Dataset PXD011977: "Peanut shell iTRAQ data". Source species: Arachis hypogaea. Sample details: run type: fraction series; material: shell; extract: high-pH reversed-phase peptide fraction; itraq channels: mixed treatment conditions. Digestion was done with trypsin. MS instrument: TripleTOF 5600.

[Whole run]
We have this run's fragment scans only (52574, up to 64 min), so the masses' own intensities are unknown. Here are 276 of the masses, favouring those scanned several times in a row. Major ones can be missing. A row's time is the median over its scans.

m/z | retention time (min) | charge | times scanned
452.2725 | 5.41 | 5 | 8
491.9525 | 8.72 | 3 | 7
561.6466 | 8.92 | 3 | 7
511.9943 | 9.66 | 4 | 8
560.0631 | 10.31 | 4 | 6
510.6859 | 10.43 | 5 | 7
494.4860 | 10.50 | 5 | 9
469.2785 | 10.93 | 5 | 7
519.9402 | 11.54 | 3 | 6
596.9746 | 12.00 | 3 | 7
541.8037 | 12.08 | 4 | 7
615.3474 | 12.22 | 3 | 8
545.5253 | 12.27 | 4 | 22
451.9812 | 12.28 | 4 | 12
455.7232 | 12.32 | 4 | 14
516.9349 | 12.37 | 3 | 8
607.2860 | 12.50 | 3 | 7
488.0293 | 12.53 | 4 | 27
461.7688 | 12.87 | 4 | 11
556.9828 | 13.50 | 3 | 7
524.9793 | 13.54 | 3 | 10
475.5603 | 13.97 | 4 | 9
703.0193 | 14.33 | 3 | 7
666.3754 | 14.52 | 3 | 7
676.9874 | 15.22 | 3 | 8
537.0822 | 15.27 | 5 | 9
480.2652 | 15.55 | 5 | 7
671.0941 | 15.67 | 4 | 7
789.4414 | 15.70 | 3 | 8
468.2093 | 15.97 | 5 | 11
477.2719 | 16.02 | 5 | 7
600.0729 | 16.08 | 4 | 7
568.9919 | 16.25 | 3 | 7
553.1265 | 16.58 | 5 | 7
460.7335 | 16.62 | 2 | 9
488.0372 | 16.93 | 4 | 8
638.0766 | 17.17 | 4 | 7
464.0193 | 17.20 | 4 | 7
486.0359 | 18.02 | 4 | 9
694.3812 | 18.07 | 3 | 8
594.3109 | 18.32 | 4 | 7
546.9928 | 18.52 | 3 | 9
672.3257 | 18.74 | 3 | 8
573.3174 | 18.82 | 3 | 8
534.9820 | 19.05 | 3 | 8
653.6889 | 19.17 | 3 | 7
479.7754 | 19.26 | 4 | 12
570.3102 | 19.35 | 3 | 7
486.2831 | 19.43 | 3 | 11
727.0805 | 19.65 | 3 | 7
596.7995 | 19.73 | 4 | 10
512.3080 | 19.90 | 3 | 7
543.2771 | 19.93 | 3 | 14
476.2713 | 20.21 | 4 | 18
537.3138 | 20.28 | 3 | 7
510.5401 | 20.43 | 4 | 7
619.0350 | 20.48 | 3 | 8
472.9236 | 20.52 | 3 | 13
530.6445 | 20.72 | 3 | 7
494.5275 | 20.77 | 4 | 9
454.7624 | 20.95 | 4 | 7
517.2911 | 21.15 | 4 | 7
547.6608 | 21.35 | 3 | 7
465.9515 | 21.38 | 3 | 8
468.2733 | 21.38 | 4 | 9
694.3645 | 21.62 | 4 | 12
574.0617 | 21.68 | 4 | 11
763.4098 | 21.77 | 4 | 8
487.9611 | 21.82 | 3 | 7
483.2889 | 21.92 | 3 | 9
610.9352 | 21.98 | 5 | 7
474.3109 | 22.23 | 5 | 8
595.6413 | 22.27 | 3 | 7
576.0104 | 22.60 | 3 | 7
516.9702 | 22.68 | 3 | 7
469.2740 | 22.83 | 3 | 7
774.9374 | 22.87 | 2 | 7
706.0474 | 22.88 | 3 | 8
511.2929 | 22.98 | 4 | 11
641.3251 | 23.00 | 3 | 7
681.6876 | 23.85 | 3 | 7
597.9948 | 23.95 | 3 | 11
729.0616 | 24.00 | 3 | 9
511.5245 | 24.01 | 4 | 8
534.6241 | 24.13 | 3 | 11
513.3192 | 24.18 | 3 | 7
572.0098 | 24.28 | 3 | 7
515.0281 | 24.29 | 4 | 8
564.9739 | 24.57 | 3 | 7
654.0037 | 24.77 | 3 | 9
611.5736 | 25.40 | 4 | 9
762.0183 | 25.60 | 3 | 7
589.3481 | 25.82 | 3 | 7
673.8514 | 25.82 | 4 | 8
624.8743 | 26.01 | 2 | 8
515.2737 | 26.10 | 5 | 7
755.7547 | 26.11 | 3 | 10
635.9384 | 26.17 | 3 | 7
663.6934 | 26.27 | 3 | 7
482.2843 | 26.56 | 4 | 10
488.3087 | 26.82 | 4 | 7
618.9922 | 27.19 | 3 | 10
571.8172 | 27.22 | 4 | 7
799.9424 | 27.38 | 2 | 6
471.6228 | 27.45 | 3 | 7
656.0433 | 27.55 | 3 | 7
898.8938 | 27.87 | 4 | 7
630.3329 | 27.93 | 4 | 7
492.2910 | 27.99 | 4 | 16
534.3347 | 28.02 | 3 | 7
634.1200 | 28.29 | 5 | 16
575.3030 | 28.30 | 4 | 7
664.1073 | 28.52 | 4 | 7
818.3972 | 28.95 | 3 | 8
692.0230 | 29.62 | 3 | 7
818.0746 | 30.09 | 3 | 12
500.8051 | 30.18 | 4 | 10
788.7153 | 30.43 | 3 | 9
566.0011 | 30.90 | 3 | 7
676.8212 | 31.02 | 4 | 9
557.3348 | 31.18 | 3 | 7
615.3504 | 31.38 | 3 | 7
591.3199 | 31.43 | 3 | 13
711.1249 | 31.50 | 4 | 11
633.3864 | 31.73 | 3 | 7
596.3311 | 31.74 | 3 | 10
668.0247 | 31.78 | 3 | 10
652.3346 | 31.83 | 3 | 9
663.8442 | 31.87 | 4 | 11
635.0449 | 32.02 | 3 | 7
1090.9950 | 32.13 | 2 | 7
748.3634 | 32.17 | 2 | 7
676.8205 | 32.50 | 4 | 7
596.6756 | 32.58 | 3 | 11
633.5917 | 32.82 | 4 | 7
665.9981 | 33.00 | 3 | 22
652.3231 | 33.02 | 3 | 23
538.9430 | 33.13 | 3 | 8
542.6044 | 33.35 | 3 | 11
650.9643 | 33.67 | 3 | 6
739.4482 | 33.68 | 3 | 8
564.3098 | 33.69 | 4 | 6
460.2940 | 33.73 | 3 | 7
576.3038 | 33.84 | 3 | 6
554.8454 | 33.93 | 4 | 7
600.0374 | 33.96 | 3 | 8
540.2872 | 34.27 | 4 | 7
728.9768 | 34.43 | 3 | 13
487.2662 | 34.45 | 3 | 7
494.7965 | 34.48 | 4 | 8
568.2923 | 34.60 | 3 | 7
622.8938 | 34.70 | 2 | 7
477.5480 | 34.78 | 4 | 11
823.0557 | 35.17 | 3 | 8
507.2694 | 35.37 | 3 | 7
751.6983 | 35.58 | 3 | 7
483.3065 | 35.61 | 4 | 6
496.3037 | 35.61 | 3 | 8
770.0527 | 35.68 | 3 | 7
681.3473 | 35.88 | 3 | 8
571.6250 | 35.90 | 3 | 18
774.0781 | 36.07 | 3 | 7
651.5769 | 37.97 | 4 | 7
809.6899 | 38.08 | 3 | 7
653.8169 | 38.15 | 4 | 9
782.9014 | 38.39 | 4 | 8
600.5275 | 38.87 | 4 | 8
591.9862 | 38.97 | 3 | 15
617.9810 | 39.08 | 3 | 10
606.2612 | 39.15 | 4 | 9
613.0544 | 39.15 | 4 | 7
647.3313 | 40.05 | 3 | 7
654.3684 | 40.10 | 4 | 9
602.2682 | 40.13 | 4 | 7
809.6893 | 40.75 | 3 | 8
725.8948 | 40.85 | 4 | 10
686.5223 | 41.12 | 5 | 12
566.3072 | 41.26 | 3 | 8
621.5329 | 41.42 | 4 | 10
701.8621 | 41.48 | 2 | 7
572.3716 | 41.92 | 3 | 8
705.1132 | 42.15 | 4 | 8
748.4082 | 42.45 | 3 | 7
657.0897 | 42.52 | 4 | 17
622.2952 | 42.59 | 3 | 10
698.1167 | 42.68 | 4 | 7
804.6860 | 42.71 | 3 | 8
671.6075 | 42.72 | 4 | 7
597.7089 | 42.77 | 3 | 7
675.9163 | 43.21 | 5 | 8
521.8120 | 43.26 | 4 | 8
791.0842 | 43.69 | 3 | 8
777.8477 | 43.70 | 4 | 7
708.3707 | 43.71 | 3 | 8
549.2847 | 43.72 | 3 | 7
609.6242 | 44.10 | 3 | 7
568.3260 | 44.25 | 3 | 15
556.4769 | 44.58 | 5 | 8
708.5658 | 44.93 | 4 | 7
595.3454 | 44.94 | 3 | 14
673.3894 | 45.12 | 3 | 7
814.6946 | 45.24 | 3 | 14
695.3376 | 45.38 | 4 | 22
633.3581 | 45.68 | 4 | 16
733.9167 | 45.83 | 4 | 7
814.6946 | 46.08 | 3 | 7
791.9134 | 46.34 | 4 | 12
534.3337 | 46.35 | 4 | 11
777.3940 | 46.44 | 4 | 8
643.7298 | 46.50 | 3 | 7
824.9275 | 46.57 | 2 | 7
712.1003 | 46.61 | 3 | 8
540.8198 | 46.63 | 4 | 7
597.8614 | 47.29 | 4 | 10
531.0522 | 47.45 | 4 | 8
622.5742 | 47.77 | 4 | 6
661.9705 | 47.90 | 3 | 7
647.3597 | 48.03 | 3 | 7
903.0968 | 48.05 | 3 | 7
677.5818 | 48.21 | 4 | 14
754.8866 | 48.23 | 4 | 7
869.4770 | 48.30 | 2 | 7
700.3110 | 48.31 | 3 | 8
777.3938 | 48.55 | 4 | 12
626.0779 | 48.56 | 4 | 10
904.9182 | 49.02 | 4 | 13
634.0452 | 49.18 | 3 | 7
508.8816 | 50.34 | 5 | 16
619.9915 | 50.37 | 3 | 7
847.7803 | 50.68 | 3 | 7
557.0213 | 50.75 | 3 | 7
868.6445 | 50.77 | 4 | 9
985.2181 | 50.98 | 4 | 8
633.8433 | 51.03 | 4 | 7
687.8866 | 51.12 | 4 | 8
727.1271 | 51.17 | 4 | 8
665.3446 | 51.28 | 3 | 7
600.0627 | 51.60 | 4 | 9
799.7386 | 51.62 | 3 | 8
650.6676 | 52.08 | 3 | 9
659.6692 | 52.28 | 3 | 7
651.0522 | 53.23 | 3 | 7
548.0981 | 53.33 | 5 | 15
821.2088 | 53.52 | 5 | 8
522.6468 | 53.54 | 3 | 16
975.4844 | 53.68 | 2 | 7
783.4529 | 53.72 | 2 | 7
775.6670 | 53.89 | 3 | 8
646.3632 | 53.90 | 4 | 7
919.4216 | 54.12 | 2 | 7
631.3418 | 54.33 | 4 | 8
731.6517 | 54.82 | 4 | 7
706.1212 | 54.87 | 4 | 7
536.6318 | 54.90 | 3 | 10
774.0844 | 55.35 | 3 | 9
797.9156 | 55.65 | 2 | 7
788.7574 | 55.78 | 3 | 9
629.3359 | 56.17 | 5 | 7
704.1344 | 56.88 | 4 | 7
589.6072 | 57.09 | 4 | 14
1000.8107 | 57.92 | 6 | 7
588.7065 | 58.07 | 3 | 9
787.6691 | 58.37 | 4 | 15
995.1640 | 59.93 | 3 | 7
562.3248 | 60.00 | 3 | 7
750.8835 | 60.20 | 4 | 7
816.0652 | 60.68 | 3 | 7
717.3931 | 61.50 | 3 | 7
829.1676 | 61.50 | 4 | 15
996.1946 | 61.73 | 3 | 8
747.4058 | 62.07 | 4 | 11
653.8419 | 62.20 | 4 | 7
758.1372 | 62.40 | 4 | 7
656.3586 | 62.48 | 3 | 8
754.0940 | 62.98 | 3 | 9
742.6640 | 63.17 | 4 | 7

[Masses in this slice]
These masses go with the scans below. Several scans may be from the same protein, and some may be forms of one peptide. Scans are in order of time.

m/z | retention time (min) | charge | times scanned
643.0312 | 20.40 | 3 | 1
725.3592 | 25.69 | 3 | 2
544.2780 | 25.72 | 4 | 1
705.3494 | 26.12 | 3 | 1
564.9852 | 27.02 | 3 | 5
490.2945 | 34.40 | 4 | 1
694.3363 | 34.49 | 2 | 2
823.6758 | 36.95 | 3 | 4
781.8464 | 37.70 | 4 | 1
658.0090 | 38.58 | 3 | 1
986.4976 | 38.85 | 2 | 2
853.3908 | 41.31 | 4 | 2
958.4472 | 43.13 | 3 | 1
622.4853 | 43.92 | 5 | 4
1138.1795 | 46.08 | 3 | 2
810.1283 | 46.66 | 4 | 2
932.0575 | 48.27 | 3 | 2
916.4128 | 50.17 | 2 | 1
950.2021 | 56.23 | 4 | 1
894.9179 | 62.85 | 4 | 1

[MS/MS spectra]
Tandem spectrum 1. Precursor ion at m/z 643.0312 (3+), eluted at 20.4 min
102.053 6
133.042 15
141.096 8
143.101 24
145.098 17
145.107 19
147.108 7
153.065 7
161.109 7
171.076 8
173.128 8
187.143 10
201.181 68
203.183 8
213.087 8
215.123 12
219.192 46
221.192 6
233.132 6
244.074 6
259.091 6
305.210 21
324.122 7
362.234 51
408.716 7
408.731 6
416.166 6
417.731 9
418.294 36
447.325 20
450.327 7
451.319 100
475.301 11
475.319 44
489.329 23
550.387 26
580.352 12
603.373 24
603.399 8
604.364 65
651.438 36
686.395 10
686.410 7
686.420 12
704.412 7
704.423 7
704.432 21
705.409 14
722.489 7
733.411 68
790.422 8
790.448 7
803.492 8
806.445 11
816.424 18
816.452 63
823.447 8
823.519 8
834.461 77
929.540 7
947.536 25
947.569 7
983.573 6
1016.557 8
Ion assignments: 451.32 y_1, 580.35 y_2, 823.45 y_4, 418.29 b_1, 489.33 b_2, 603.37 b_3, 704.42 b_4, 803.49 b_5, 686.41 b_4-H2O, 102.05 E immonium, 305.21 intact tag
Suggested sequence: (+304.21)-LANTVSTLNEEK(+304.21)
Reliability: 99%
Lower-ranked matches: none
From: 65-kDa microtubule-associated protein (Ahy_A01g004680, A0A445EWU8)

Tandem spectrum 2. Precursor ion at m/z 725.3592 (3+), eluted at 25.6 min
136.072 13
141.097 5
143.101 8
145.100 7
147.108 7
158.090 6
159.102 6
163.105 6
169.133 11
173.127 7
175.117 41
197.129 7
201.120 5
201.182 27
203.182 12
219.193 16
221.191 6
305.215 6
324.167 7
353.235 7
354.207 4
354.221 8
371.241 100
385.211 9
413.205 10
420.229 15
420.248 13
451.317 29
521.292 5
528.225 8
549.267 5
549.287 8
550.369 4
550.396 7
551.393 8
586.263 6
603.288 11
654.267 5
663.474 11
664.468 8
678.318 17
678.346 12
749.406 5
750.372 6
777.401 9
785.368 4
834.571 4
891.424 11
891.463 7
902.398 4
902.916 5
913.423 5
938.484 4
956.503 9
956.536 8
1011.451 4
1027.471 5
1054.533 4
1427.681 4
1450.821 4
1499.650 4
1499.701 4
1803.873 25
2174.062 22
Ion assignments: 175.12 y_1, 371.24 y_3, 549.29 b_2, 678.32 b_3, 777.40 b_4, 891.42 b_5, 1803.87 b_12, 158.09 y_1-NH3, 354.21 y_3-NH3, 956.50 y_8-NH3, 521.29 a_2, 749.41 a_4, 603.29 internal PSRFD, 305.22 intact tag
Suggested sequence: (+304.21)-DEEVNYFPSRFDPVR
Reliability: 90%
Lower-ranked matches: none
From: Catalase (Ahy_A08g037744, A0A445BRP0)

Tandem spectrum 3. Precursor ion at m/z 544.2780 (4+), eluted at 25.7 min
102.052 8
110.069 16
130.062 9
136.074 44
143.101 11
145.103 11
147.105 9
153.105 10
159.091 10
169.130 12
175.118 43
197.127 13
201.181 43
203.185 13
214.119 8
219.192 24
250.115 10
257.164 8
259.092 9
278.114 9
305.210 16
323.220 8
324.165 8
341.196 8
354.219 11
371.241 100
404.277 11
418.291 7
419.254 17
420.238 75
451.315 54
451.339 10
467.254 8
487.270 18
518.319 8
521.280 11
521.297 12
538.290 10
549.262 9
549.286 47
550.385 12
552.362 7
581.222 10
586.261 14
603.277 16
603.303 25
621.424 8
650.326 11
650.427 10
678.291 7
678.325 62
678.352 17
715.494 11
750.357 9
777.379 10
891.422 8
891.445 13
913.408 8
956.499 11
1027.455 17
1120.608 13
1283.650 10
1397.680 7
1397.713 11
Same neutral mass as scan 2, at another charge and at about the same time. Shared peaks include scan 2's b_2, b_3, y_1 and y_3.
Ion assignments: 175.12 y_1, 371.24 y_3, 487.27 y_8(2+), 1120.61 y_9, 1283.65 y_10, 1397.68 y_11, 420.24 b_1, 549.29 b_2, 678.33 b_3, 777.38 b_4, 891.45 b_5, 257.16 y_2-NH3, 354.22 y_3-NH3, 956.50 y_8-NH3, 521.28 a_2, 650.33 a_3, 197.13 internal PV, 214.12 internal VN, 259.09 internal EE, 278.11 internal NY, 341.20 internal PSR, 136.07 Y immonium
Suggested sequence: (+304.21)-DEEVNYFPSRFDPVR
Reliability: 99%
Lower-ranked matches: none
From: Catalase (Ahy_A08g037744, A0A445BRP0)

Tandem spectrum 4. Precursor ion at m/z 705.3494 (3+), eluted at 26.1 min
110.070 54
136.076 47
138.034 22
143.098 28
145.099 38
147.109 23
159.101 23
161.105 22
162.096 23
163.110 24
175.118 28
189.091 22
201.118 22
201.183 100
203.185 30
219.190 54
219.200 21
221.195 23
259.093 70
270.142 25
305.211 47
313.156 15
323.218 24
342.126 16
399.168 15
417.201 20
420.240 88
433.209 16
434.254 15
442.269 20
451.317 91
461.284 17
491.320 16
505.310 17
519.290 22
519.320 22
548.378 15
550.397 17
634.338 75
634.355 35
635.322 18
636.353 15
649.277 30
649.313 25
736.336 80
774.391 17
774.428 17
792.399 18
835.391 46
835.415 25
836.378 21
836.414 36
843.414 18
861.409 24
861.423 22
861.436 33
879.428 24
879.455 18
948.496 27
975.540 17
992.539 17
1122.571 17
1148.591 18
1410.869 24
Ion assignments: 175.12 y_1, 433.21 y_4, 649.28 y_6, 736.34 y_7, 835.39 y_8, 420.24 b_1, 634.34 b_3, 792.40 b_5, 879.43 b_6, 992.54 b_7, 774.39 b_5-H2O, 861.42 b_6-H2O, 1148.59 b_9-H2O, 491.32 a_2, 305.21 intact tag
Suggested sequence: (+304.21)-DVDASSLSSIVSSESGNR
Reliability: 99%
Lower-ranked matches: none
From: Uncharacterized protein (Ahy_A08g039054, A0A445BV59)

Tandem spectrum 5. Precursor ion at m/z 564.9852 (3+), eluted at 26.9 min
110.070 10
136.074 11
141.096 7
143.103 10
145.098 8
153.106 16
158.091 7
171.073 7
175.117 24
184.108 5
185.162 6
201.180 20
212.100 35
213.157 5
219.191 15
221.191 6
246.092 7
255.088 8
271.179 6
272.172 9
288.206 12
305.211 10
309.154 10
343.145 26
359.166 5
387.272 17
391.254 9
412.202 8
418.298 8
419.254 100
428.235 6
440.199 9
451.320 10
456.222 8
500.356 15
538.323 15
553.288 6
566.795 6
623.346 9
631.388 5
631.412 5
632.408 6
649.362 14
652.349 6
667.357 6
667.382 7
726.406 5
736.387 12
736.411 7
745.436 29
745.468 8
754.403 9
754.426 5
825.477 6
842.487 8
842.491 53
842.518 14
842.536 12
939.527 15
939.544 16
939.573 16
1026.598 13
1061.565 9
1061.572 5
Ion assignments: 175.12 y_1, 288.21 y_2, 387.27 y_3, 500.36 y_4, 631.39 y_5, 745.44 y_6, 842.49 y_7, 939.54 y_8, 419.25 b_1, 667.38 b_3, 754.40 b_4, 158.09 y_1-NH3, 271.18 y_2-NH3, 825.48 y_7-NH3, 649.36 b_3-H2O, 736.39 b_4-H2O, 391.25 a_1, 538.32 a_2, 726.41 a_4, 213.16 internal IV, 246.09 internal NM, 309.15 internal PPN, 343.15 internal PNM, 440.20 internal PPNM, 652.35 internal PPNMIV, 305.21 intact tag
Suggested sequence: (+304.21)-NFTSPPNMIVIR
Reliability: 99%
Lower-ranked matches: none
From: protein-synthesizing GTPase (Ahy_A05g025646, A0A445D960)

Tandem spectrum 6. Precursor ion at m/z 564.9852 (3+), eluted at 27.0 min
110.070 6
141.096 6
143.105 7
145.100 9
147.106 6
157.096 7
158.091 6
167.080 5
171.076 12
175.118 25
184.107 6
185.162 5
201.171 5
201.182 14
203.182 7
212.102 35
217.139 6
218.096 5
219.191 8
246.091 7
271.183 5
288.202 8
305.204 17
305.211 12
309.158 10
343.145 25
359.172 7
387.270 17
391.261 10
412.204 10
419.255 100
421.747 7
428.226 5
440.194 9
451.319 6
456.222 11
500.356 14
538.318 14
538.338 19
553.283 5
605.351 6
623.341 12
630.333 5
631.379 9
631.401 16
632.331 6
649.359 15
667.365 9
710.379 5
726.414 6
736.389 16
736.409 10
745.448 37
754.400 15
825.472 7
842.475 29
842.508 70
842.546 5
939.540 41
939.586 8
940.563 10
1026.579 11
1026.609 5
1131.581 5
Same precursor as scan 5 and at about the same time. The peaks in common include scan 5's b_4, y_1, y_2, y_3, y_4, y_5, y_6 and y_8.
Ion assignments: 175.12 y_1, 288.20 y_2, 387.27 y_3, 500.36 y_4, 631.40 y_5, 745.45 y_6, 421.75 y_7(2+), 939.54 y_8, 1026.58 y_9, 419.26 b_1, 667.37 b_3, 754.40 b_4, 158.09 y_1-NH3, 825.47 y_7-NH3, 649.36 b_3-H2O, 736.39 b_4-H2O, 391.26 a_1, 538.34 a_2, 184.11 internal PN-CO, 212.10 internal PN, 218.10 internal NM-CO, 246.09 internal NM, 343.15 internal PNM, 359.17 internal NMI, 440.19 internal PPNM, 305.21 intact tag
Suggested sequence: (+304.21)-NFTSPPNMIVIR
Reliability: 99%
Lower-ranked matches: none
From: protein-synthesizing GTPase (Ahy_A05g025646, A0A445D960)

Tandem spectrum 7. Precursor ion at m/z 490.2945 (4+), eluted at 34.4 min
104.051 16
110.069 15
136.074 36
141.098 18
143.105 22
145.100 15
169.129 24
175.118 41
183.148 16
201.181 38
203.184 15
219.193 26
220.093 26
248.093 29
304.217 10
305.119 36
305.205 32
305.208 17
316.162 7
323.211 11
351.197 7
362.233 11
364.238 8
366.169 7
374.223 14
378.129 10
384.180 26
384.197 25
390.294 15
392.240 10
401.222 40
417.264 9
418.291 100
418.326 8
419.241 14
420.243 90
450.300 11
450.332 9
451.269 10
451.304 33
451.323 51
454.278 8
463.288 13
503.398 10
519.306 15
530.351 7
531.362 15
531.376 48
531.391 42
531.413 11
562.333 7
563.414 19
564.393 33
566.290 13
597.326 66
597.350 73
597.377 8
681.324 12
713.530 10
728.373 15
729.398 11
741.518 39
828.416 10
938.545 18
Ion assignments: none made
Suggested sequence: unknown

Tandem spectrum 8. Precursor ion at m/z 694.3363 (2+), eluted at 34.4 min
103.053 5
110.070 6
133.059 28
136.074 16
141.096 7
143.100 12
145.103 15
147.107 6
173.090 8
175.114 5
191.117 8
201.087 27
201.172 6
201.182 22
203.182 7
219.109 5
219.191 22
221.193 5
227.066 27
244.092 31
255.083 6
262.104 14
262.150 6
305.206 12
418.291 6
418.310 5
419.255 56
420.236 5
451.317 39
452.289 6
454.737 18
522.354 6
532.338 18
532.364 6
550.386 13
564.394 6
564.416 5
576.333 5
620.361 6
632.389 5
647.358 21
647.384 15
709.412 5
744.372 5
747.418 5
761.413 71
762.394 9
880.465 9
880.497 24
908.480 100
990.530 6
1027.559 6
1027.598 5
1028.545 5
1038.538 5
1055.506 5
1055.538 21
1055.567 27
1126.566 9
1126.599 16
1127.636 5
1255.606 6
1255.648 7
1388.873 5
Ion assignments: 133.06 y_1, 262.10 y_2, 419.26 b_1, 532.34 b_2, 647.36 b_3, 761.41 b_4, 908.48 b_5, 1055.54 b_6, 1126.60 b_7, 1255.61 b_8, 244.09 y_2-H2O, 744.37 b_4-NH3, 1038.54 b_6-NH3, 173.09 internal AE-CO, 201.09 internal AE
Suggested sequence: (+304.21)-NIDNFFAEN
Reliability: 99%
Lower-ranked matches: none
From: Catalase (Ahy_A08g037744, A0A445BRP0)

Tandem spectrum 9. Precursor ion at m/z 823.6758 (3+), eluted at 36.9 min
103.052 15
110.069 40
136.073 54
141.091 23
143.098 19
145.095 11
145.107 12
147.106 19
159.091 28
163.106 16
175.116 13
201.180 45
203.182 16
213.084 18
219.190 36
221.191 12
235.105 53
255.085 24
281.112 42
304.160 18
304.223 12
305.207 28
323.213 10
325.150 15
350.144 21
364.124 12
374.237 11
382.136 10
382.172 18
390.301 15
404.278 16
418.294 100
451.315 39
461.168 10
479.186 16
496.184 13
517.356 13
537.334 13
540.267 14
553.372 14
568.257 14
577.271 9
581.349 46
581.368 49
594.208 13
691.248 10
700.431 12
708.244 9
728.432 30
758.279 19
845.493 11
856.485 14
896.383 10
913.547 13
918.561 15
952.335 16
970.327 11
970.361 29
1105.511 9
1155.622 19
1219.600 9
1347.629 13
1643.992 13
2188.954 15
Ion assignments: 281.11 y_2, 418.29 b_1, 581.37 b_2, 728.43 b_3, 856.49 b_4, 1219.60 b_7, 2188.95 b_15, 390.30 a_1, 553.37 a_2, 700.43 a_3, 350.14 internal PDH, 364.12 internal DHE-H2O, 382.14 internal DHE, 461.17 internal TM(+15.99)DP, 479.19 internal PDHE, 110.07 H immonium, 136.07 Y immonium
Suggested sequence: (+304.21)-LYFQTM(+15.99)DPDHEDNFDFD
Reliability: 55%
Lower-ranked matches: none
From: Catalase (Ahy_A08g037744, A0A445BRP0), if the peptide is right

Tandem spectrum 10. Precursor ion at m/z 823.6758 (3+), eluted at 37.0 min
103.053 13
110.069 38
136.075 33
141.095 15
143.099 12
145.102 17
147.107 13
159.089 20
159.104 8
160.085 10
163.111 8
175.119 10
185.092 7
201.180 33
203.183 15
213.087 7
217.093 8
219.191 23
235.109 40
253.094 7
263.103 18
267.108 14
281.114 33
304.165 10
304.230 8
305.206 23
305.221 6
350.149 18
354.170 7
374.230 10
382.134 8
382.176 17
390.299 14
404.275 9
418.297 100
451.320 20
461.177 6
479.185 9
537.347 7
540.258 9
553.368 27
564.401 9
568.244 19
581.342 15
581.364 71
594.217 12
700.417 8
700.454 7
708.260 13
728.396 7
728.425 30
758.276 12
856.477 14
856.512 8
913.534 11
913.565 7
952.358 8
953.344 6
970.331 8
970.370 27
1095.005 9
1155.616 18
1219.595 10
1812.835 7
Ion assignments: 281.11 y_2, 418.30 b_1, 581.36 b_2, 728.43 b_3, 856.48 b_4, 1219.60 b_7, 1812.84 b_12, 263.10 y_2-H2O, 390.30 a_1, 553.37 a_2, 350.15 internal PDH, 382.13 internal DHE, 479.19 internal PDHE, 594.22 internal PDHED, 708.26 internal PDHEDN, 110.07 H immonium, 136.08 Y immonium
Suggested sequence: (+304.21)-LYFQTM(+15.99)DPDHEDNFDFD
Reliability: 75%
Lower-ranked matches: none
From: Catalase (Ahy_A08g037744, A0A445BRP0), if the peptide is right

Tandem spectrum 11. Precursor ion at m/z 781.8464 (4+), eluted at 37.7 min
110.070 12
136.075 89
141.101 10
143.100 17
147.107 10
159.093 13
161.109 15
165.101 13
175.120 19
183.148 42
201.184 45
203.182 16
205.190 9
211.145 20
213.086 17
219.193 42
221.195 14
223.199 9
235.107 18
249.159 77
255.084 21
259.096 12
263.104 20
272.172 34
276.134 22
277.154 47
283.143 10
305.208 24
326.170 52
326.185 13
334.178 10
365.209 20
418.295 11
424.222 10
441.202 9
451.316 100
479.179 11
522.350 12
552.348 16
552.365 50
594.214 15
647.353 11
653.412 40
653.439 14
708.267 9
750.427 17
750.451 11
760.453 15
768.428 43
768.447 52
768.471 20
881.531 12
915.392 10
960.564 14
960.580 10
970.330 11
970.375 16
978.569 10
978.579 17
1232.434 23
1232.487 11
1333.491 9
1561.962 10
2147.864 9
Ion assignments: 451.32 y_1, 552.37 y_2, 653.41 y_3, 768.45 y_4, 881.53 y_5, 978.58 y_6, 277.15 b_2, 424.22 b_3, 915.39 b_7, 750.43 y_4-H2O, 960.56 y_6-H2O, 249.16 a_2, 326.17 internal DPL, 594.21 internal PDHED, 110.07 H immonium, 136.08 Y immonium
Suggested sequence: LYFQTM(+15.99)DPDHEDNFDFDPLDTTK(+304.21)
Reliability: 90%
Lower-ranked matches: none
From: Catalase (Ahy_A08g037744, A0A445BRP0)

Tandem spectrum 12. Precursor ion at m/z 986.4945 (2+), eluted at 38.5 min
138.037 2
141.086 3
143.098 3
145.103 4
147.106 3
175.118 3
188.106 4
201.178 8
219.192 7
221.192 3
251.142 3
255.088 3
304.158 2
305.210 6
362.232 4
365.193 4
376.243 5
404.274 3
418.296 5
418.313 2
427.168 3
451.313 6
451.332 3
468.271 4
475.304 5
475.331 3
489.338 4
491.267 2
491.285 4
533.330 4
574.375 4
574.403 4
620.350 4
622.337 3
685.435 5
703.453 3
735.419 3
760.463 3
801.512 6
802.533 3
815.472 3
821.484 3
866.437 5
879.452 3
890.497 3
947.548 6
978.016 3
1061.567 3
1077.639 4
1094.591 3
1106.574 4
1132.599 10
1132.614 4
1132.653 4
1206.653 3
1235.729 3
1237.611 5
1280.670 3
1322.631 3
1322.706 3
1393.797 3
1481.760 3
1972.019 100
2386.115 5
Ion assignments: 175.12 y_1, 491.27 y_5, 879.45 y_9, 1106.57 y_11, 1237.61 y_12, 362.23 b_1, 491.29 b_2, 735.42 b_4, 866.44 b_5, 1206.65 b_8, 1481.76 b_11, 1972.02 parent
Suggested sequence: (+304.21)-GEMLMLNIGSMSTGAR
Reliability: 90%
Lower-ranked matches: none
From: a variant or close relative of protein-synthesizing GTPase (Ahy_A05g025646, A0A445D960)

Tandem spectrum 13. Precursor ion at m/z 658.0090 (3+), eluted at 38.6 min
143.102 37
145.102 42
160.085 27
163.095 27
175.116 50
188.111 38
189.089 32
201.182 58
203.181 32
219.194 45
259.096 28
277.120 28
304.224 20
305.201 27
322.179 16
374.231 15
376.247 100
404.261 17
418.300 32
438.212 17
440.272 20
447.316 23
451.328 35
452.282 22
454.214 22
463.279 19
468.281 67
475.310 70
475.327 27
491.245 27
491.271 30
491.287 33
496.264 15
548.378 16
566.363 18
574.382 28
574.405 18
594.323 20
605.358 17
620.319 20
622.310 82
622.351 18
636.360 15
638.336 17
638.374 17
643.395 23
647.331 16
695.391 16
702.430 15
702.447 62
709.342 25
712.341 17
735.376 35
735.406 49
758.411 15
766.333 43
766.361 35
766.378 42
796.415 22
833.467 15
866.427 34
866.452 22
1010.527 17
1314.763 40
Same neutral mass as scan 12, at another charge and at about the same time. Shared peaks include scan 12's b_4, b_5 and y_1.
Ion assignments: 175.12 y_1, 709.34 y_7, 766.36 y_8, 491.27 b_2, 622.31 b_3, 735.41 b_4, 866.45 b_5, 463.28 a_2, 594.32 a_3
Suggested sequence: (+304.21)-GEMLMLNIGSMSTGAR
Reliability: 90%
Lower-ranked matches: none
From: a variant or close relative of protein-synthesizing GTPase (Ahy_A05g025646, A0A445D960)

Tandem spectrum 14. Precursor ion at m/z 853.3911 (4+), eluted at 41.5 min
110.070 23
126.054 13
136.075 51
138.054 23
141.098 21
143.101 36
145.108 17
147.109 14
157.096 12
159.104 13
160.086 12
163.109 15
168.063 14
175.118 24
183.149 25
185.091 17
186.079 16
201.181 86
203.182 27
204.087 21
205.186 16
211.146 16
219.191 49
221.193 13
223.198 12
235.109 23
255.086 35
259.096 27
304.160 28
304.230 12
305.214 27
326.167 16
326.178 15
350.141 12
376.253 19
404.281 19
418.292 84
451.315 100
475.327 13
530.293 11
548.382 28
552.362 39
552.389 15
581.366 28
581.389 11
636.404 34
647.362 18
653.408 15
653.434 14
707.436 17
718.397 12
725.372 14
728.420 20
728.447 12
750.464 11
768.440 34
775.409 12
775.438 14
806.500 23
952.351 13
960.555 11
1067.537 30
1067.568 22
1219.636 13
Ion assignments: none made
Suggested sequence: unassigned

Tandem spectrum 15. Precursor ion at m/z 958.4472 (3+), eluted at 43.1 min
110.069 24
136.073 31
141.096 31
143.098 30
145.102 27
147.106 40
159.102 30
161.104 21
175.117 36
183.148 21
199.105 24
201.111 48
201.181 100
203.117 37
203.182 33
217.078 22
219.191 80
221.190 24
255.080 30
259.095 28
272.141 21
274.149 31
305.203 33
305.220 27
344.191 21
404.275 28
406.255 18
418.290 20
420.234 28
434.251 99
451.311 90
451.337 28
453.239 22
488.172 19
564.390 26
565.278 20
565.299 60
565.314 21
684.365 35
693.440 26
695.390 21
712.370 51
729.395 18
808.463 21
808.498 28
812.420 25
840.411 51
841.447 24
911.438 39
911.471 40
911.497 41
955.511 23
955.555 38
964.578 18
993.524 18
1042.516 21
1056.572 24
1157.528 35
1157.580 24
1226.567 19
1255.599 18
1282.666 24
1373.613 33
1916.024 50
Ion assignments: 451.31 y_1, 693.44 y_3, 808.46 y_4, 955.56 y_5, 1056.57 y_6, 434.25 b_1, 565.30 b_2, 712.37 b_3, 840.41 b_4, 911.47 b_5, 1042.52 b_6, 1157.53 b_7, 1373.61 b_9, 406.26 a_1, 684.37 a_3
Suggested sequence: (+304.21)-EMFQAMDTDN(+0.98)SGAITFDELK(+304.21) selected as M+1
Reliability: 85%
Lower-ranked matches: none
From: non-specific serine/threonine protein kinase (Ahy_A03g010110, A0A445DL71)

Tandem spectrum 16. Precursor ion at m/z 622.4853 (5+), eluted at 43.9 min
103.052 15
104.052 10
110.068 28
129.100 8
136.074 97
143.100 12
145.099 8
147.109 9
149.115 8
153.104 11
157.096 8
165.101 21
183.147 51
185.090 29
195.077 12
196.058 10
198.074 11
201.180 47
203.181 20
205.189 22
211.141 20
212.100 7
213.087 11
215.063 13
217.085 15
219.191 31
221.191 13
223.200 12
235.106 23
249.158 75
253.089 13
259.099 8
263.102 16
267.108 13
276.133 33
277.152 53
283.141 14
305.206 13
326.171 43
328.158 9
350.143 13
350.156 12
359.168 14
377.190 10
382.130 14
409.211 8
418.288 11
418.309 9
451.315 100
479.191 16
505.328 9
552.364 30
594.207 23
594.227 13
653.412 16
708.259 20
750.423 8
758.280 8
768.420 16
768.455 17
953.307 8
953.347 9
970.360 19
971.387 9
Against scan 11, the neutral mass is about 15.97 Da lighter. The peaks in common include that scan's b_2, y_1, y_2 and y_3.
Ion assignments: 451.32 y_1, 552.36 y_2, 653.41 y_3, 277.15 b_2, 750.42 y_4-H2O, 249.16 a_2, 326.17 internal DPL, 350.14 internal PDH, 708.26 internal PDHEDN, 104.05 M immonium, 110.07 H immonium, 136.07 Y immonium
Suggested sequence: LYFQTMDPDHEDNFDFDPLDTTK(+304.21)
Reliability: 60%
Lower-ranked matches: none
From: Catalase (Ahy_A08g037744, A0A445BRP0), if the peptide is right

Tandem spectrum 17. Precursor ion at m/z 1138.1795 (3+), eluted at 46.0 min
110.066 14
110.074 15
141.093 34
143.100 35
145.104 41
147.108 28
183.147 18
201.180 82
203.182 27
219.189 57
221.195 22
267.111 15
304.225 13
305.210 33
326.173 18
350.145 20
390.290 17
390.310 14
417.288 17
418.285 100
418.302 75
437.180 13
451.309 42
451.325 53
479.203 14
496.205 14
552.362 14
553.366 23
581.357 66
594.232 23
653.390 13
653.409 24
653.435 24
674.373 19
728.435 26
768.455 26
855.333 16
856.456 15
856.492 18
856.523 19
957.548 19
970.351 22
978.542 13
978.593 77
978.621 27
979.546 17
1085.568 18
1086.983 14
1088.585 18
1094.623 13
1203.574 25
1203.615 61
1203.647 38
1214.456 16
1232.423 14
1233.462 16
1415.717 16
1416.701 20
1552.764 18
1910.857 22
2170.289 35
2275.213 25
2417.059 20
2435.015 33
Against scan 11, this peptide measures about 288.16 Da heavier. Recurring here: scan 11's y_1, y_2, y_3, y_4 and y_6.
Ion assignments: 451.33 y_1, 552.36 y_2, 653.41 y_3, 768.46 y_4, 978.59 y_6, 418.30 b_1, 581.36 b_2, 728.44 b_3, 856.49 b_4, 957.55 b_5, 1088.59 b_6, 1203.62 b_7, 1415.72 b_9, 1552.76 b_10, 1910.86 b_13, 1086.98 b_15(2+), 2435.02 b_17, 2417.06 b_17-H2O, 390.31 a_1, 553.37 a_2, 326.17 internal DPL, 110.07 H immonium
Suggested sequence: (+304.21)-LYFQTMDPDHEDNFDFDPLDTTK(+304.21)
Reliability: 99%
Lower-ranked matches: none
From: Catalase (Ahy_A08g037744, A0A445BRP0)

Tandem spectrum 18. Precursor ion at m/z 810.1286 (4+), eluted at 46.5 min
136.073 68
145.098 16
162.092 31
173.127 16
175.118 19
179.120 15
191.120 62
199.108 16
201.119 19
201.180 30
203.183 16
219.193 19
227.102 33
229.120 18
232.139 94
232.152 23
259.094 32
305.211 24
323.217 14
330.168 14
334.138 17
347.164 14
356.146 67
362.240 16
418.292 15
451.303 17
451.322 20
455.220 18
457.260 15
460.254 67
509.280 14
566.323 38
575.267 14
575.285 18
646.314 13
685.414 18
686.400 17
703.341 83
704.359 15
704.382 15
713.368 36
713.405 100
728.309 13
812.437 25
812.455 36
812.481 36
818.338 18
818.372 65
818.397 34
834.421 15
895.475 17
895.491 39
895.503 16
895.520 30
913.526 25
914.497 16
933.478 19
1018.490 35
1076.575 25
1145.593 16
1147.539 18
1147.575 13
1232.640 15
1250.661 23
Ion assignments: 175.12 y_1, 232.14 y_2, 347.16 y_3, 460.25 y_4, 575.29 y_5, 646.31 y_6, 703.34 y_7, 818.37 y_8, 1018.49 y_10, 1147.54 y_11, 362.24 b_1, 566.32 b_3, 713.41 b_4, 812.46 b_5, 913.53 b_6, 1076.58 b_7, 1250.66 b_9, 895.50 b_6-H2O, 1145.59 b_8-H2O, 1232.64 b_9-H2O, 199.11 internal PE-CO, 227.10 internal PE, 229.12 internal EV, 259.09 internal EE, 330.17 internal IES, 356.15 internal PEE, 136.07 Y immonium
Suggested sequence: (+304.21)-GFGFVTYSSPEEVNSAIESLDGADLN(+0.98)GR selected as M+1
Reliability: 45%
Lower-ranked matches: (+304.21)-GFGFVTYSSPEEVN(+0.98)SAIESLDGADLN(+0.98)GR (confidence 35%)
From: RRM domain-containing protein (Ahy_A02g005501, A0A445E6X1)

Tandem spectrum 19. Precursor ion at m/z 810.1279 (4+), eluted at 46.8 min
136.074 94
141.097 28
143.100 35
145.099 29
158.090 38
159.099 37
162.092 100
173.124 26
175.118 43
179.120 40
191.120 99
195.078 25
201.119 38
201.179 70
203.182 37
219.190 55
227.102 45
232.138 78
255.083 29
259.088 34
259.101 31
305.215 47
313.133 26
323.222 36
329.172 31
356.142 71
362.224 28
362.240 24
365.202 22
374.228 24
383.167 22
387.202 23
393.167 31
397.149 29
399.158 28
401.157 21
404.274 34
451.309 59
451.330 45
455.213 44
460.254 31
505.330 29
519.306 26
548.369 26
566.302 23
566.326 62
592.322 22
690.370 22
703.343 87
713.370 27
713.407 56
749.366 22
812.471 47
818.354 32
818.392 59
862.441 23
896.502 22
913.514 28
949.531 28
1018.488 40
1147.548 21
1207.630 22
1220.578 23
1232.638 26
Ion assignments: 175.12 y_1, 232.14 y_2, 460.25 y_4, 703.34 y_7, 818.35 y_8, 1018.49 y_10, 1147.55 y_11, 362.24 b_1, 566.33 b_3, 713.41 b_4, 812.47 b_5, 913.51 b_6, 158.09 y_1-NH3, 1232.64 b_9-H2O, 455.21 internal PEEV, 136.07 Y immonium, 305.22 intact tag
Suggested sequence: (+304.21)-GFGFVTYSSPEEVNSAIESLDGADLN(+0.98)GR selected as M+1
Reliability: 45%
Lower-ranked matches: (+304.21)-GFGFVTYSSPEEVN(+0.98)SAIESLDGADLN(+0.98)GR (confidence 35%)
From: RRM domain-containing protein (Ahy_A02g005501, A0A445E6X1)

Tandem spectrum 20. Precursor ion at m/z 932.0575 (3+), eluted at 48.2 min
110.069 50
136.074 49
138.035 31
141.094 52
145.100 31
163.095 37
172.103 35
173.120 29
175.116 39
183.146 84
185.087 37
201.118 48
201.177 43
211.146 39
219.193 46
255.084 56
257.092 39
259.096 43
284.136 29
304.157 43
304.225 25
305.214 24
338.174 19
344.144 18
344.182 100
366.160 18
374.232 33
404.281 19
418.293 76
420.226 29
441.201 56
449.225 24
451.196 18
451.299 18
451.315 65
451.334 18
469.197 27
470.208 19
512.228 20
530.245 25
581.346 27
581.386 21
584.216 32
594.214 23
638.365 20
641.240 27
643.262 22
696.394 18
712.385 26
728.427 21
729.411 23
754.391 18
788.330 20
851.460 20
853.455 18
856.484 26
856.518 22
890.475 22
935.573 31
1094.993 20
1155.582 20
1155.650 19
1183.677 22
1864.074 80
Relative to scan 17, this peptide measures about 618.37 Da lighter. Shared peaks include scan 17's b_1, b_3 and b_4.
Ion assignments: 344.18 y_3, 788.33 y_13(2+), 418.29 b_1, 728.43 b_3, 856.48 b_4, 1094.99 b_15(2+), 441.20 y_4-H2O, 110.07 H immonium, 136.07 Y immonium, 305.21 intact tag
Suggested sequence: (+304.21)-LYFQTM(+15.99)DPDHEDNFDFDPLD
Reliability: 60%
Lower-ranked matches: none
From: Catalase (Ahy_A08g037744, A0A445BRP0), if the peptide is right

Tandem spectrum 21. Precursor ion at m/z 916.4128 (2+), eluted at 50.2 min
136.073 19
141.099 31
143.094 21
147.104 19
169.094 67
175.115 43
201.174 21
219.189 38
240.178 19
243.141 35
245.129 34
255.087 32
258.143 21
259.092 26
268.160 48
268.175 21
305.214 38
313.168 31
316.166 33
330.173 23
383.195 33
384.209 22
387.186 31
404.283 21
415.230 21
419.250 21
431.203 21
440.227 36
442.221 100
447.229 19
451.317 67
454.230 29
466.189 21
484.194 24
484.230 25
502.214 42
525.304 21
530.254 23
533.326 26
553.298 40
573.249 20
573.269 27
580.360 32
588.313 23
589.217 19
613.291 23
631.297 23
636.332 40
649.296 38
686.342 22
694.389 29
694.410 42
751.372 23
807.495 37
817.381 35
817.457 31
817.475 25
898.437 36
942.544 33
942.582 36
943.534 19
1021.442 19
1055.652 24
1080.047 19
Ion assignments: none made
Suggested sequence: no reliable match

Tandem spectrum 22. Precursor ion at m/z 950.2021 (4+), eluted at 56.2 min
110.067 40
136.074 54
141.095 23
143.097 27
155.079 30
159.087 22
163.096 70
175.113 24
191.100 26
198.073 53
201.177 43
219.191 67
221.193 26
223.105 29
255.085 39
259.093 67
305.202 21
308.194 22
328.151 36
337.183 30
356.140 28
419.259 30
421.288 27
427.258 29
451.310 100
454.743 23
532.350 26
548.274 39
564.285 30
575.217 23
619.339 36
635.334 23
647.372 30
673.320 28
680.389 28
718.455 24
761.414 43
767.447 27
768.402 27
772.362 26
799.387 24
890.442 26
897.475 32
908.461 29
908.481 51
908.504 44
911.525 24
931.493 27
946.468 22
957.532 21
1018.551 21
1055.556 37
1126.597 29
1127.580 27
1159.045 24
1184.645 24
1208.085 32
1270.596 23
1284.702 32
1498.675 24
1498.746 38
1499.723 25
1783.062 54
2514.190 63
Compared with scan 8, the neutral mass is about 2410.12 Da heavier. Recurring here: that scan's b_1, b_2, b_3, b_4, b_5, b_6 and b_7.
Ion assignments: 451.31 y_1, 680.39 y_3, 1284.70 y_9, 419.26 b_1, 532.35 b_2, 647.37 b_3, 761.41 b_4, 908.48 b_5, 1055.56 b_6, 1126.60 b_7, 1498.75 b_10, 1208.09 b_18(2+), 2514.19 b_19, 356.14 internal SMH, 136.07 Y immonium
Suggested sequence: (+304.21)-NIDNFFAENEMLAFSMHVVPGISYSNDK(+304.21)
Reliability: 90%
Lower-ranked matches: none
From: Catalase (Ahy_A08g037744, A0A445BRP0)

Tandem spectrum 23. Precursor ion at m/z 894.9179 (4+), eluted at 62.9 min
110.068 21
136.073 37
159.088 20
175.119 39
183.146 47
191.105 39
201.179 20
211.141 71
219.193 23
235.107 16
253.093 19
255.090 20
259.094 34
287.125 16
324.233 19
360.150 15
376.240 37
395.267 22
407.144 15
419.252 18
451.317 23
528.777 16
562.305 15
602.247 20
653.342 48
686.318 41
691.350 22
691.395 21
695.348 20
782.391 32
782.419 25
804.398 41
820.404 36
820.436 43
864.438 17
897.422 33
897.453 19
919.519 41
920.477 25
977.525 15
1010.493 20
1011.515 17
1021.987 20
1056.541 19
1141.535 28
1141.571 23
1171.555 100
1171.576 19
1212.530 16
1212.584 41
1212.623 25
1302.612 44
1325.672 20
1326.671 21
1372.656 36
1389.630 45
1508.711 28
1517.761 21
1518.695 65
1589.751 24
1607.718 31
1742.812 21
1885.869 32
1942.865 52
Ion assignments: 175.12 y_1, 653.34 y_5, 782.39 y_6, 897.42 y_7, 1010.49 y_8, 1141.54 y_9, 1212.58 y_10, 1325.67 y_11, 820.40 b_4, 1056.54 b_6, 528.78 b_6(2+), 1171.58 b_7, 1302.61 b_8, 1389.63 b_9, 1607.72 b_11, 1885.87 b_13, 1942.87 b_14, 1517.76 y_13-H2O, 686.32 b_9-H2O(2+), 1518.70 b_10-H2O, 1589.75 b_11-H2O, 395.27 internal PLLA, 136.07 Y immonium, 1326.67 y_11 M+1
Suggested sequence: (+304.21)-AWEEVHDMSFAYDGVPLLAMLDEYAMLR
Reliability: 99%
Lower-ranked matches: none
From: 65-kDa microtubule-associated protein (Ahy_A01g004680, A0A445EWU8)

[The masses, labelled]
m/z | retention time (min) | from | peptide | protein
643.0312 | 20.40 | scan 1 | (+304.21)-LANTVSTLNEEK(+304.21) | 65-kDa microtubule-associated protein (A0A445EWU8)
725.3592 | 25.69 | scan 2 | (+304.21)-DEEVNYFPSRFDPVR | Catalase (A0A445BRP0)
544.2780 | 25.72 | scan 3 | (+304.21)-DEEVNYFPSRFDPVR | Catalase (A0A445BRP0)
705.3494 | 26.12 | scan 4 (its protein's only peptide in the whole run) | (+304.21)-DVDASSLSSIVSSESGNR | Uncharacterized protein (A0A445BV59) (rests on one peptide)
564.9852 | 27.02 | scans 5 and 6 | (+304.21)-NFTSPPNMIVIR | protein-synthesizing GTPase (A0A445D960)
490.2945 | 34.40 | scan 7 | no label | -
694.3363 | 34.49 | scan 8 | (+304.21)-NIDNFFAEN | Catalase (A0A445BRP0)
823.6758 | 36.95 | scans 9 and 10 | (+304.21)-LYFQTM(+15.99)DPDHEDNFDFD (uncertain) | Catalase (A0A445BRP0), if the peptide is right
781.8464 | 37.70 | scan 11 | LYFQTM(+15.99)DPDHEDNFDFDPLDTTK(+304.21) | Catalase (A0A445BRP0)
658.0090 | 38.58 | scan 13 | (+304.21)-GEMLMLNIGSMSTGAR | a variant or close relative of protein-synthesizing GTPase (A0A445D960)
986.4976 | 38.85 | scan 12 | (+304.21)-GEMLMLNIGSMSTGAR | a variant or close relative of protein-synthesizing GTPase (A0A445D960)
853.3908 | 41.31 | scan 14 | no label | -
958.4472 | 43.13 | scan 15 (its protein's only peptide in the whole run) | (+304.21)-EMFQAMDTDN(+0.98)SGAITFDELK(+304.21) selected as M+1 | non-specific serine/threonine protein kinase (A0A445DL71) (rests on one peptide)
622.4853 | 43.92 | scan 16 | LYFQTMDPDHEDNFDFDPLDTTK(+304.21) (uncertain) | Catalase (A0A445BRP0), if the peptide is right
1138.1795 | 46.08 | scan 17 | (+304.21)-LYFQTMDPDHEDNFDFDPLDTTK(+304.21) | Catalase (A0A445BRP0)
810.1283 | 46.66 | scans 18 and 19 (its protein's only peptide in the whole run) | (+304.21)-GFGFVTYSSPEEVNSAIESLDGADLN(+0.98)GR selected as M+1 (uncertain) | RRM domain-containing protein (A0A445E6X1) (rests on one peptide)
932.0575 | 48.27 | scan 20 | (+304.21)-LYFQTM(+15.99)DPDHEDNFDFDPLD (uncertain) | Catalase (A0A445BRP0), if the peptide is right
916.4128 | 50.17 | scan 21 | no label | -
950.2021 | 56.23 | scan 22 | (+304.21)-NIDNFFAENEMLAFSMHVVPGISYSNDK(+304.21) | Catalase (A0A445BRP0)
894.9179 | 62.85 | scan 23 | (+304.21)-AWEEVHDMSFAYDGVPLLAMLDEYAMLR | 65-kDa microtubule-associated protein (A0A445EWU8)

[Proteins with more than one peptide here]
- Scans 1 and 23: 2 peptides of 65-kDa microtubule-associated protein (Ahy_A01g004680, A0A445EWU8). These scans cover residues 233-244 and 447-474 of its 583 residues.
- Scans 2, 3, 8, 11, 17 and 22: 4 peptides of Catalase (Ahy_A08g037744, A0A445BRP0). These scans cover residues 269-291, 311-338 and 386-400 of its 491 residues. Scans 9, 10, 16 and 20 may belong here too.
- Scans 5, 6, 12 and 13: 2 peptides of protein-synthesizing GTPase (Ahy_A05g025646, A0A445D960) or of its close relatives.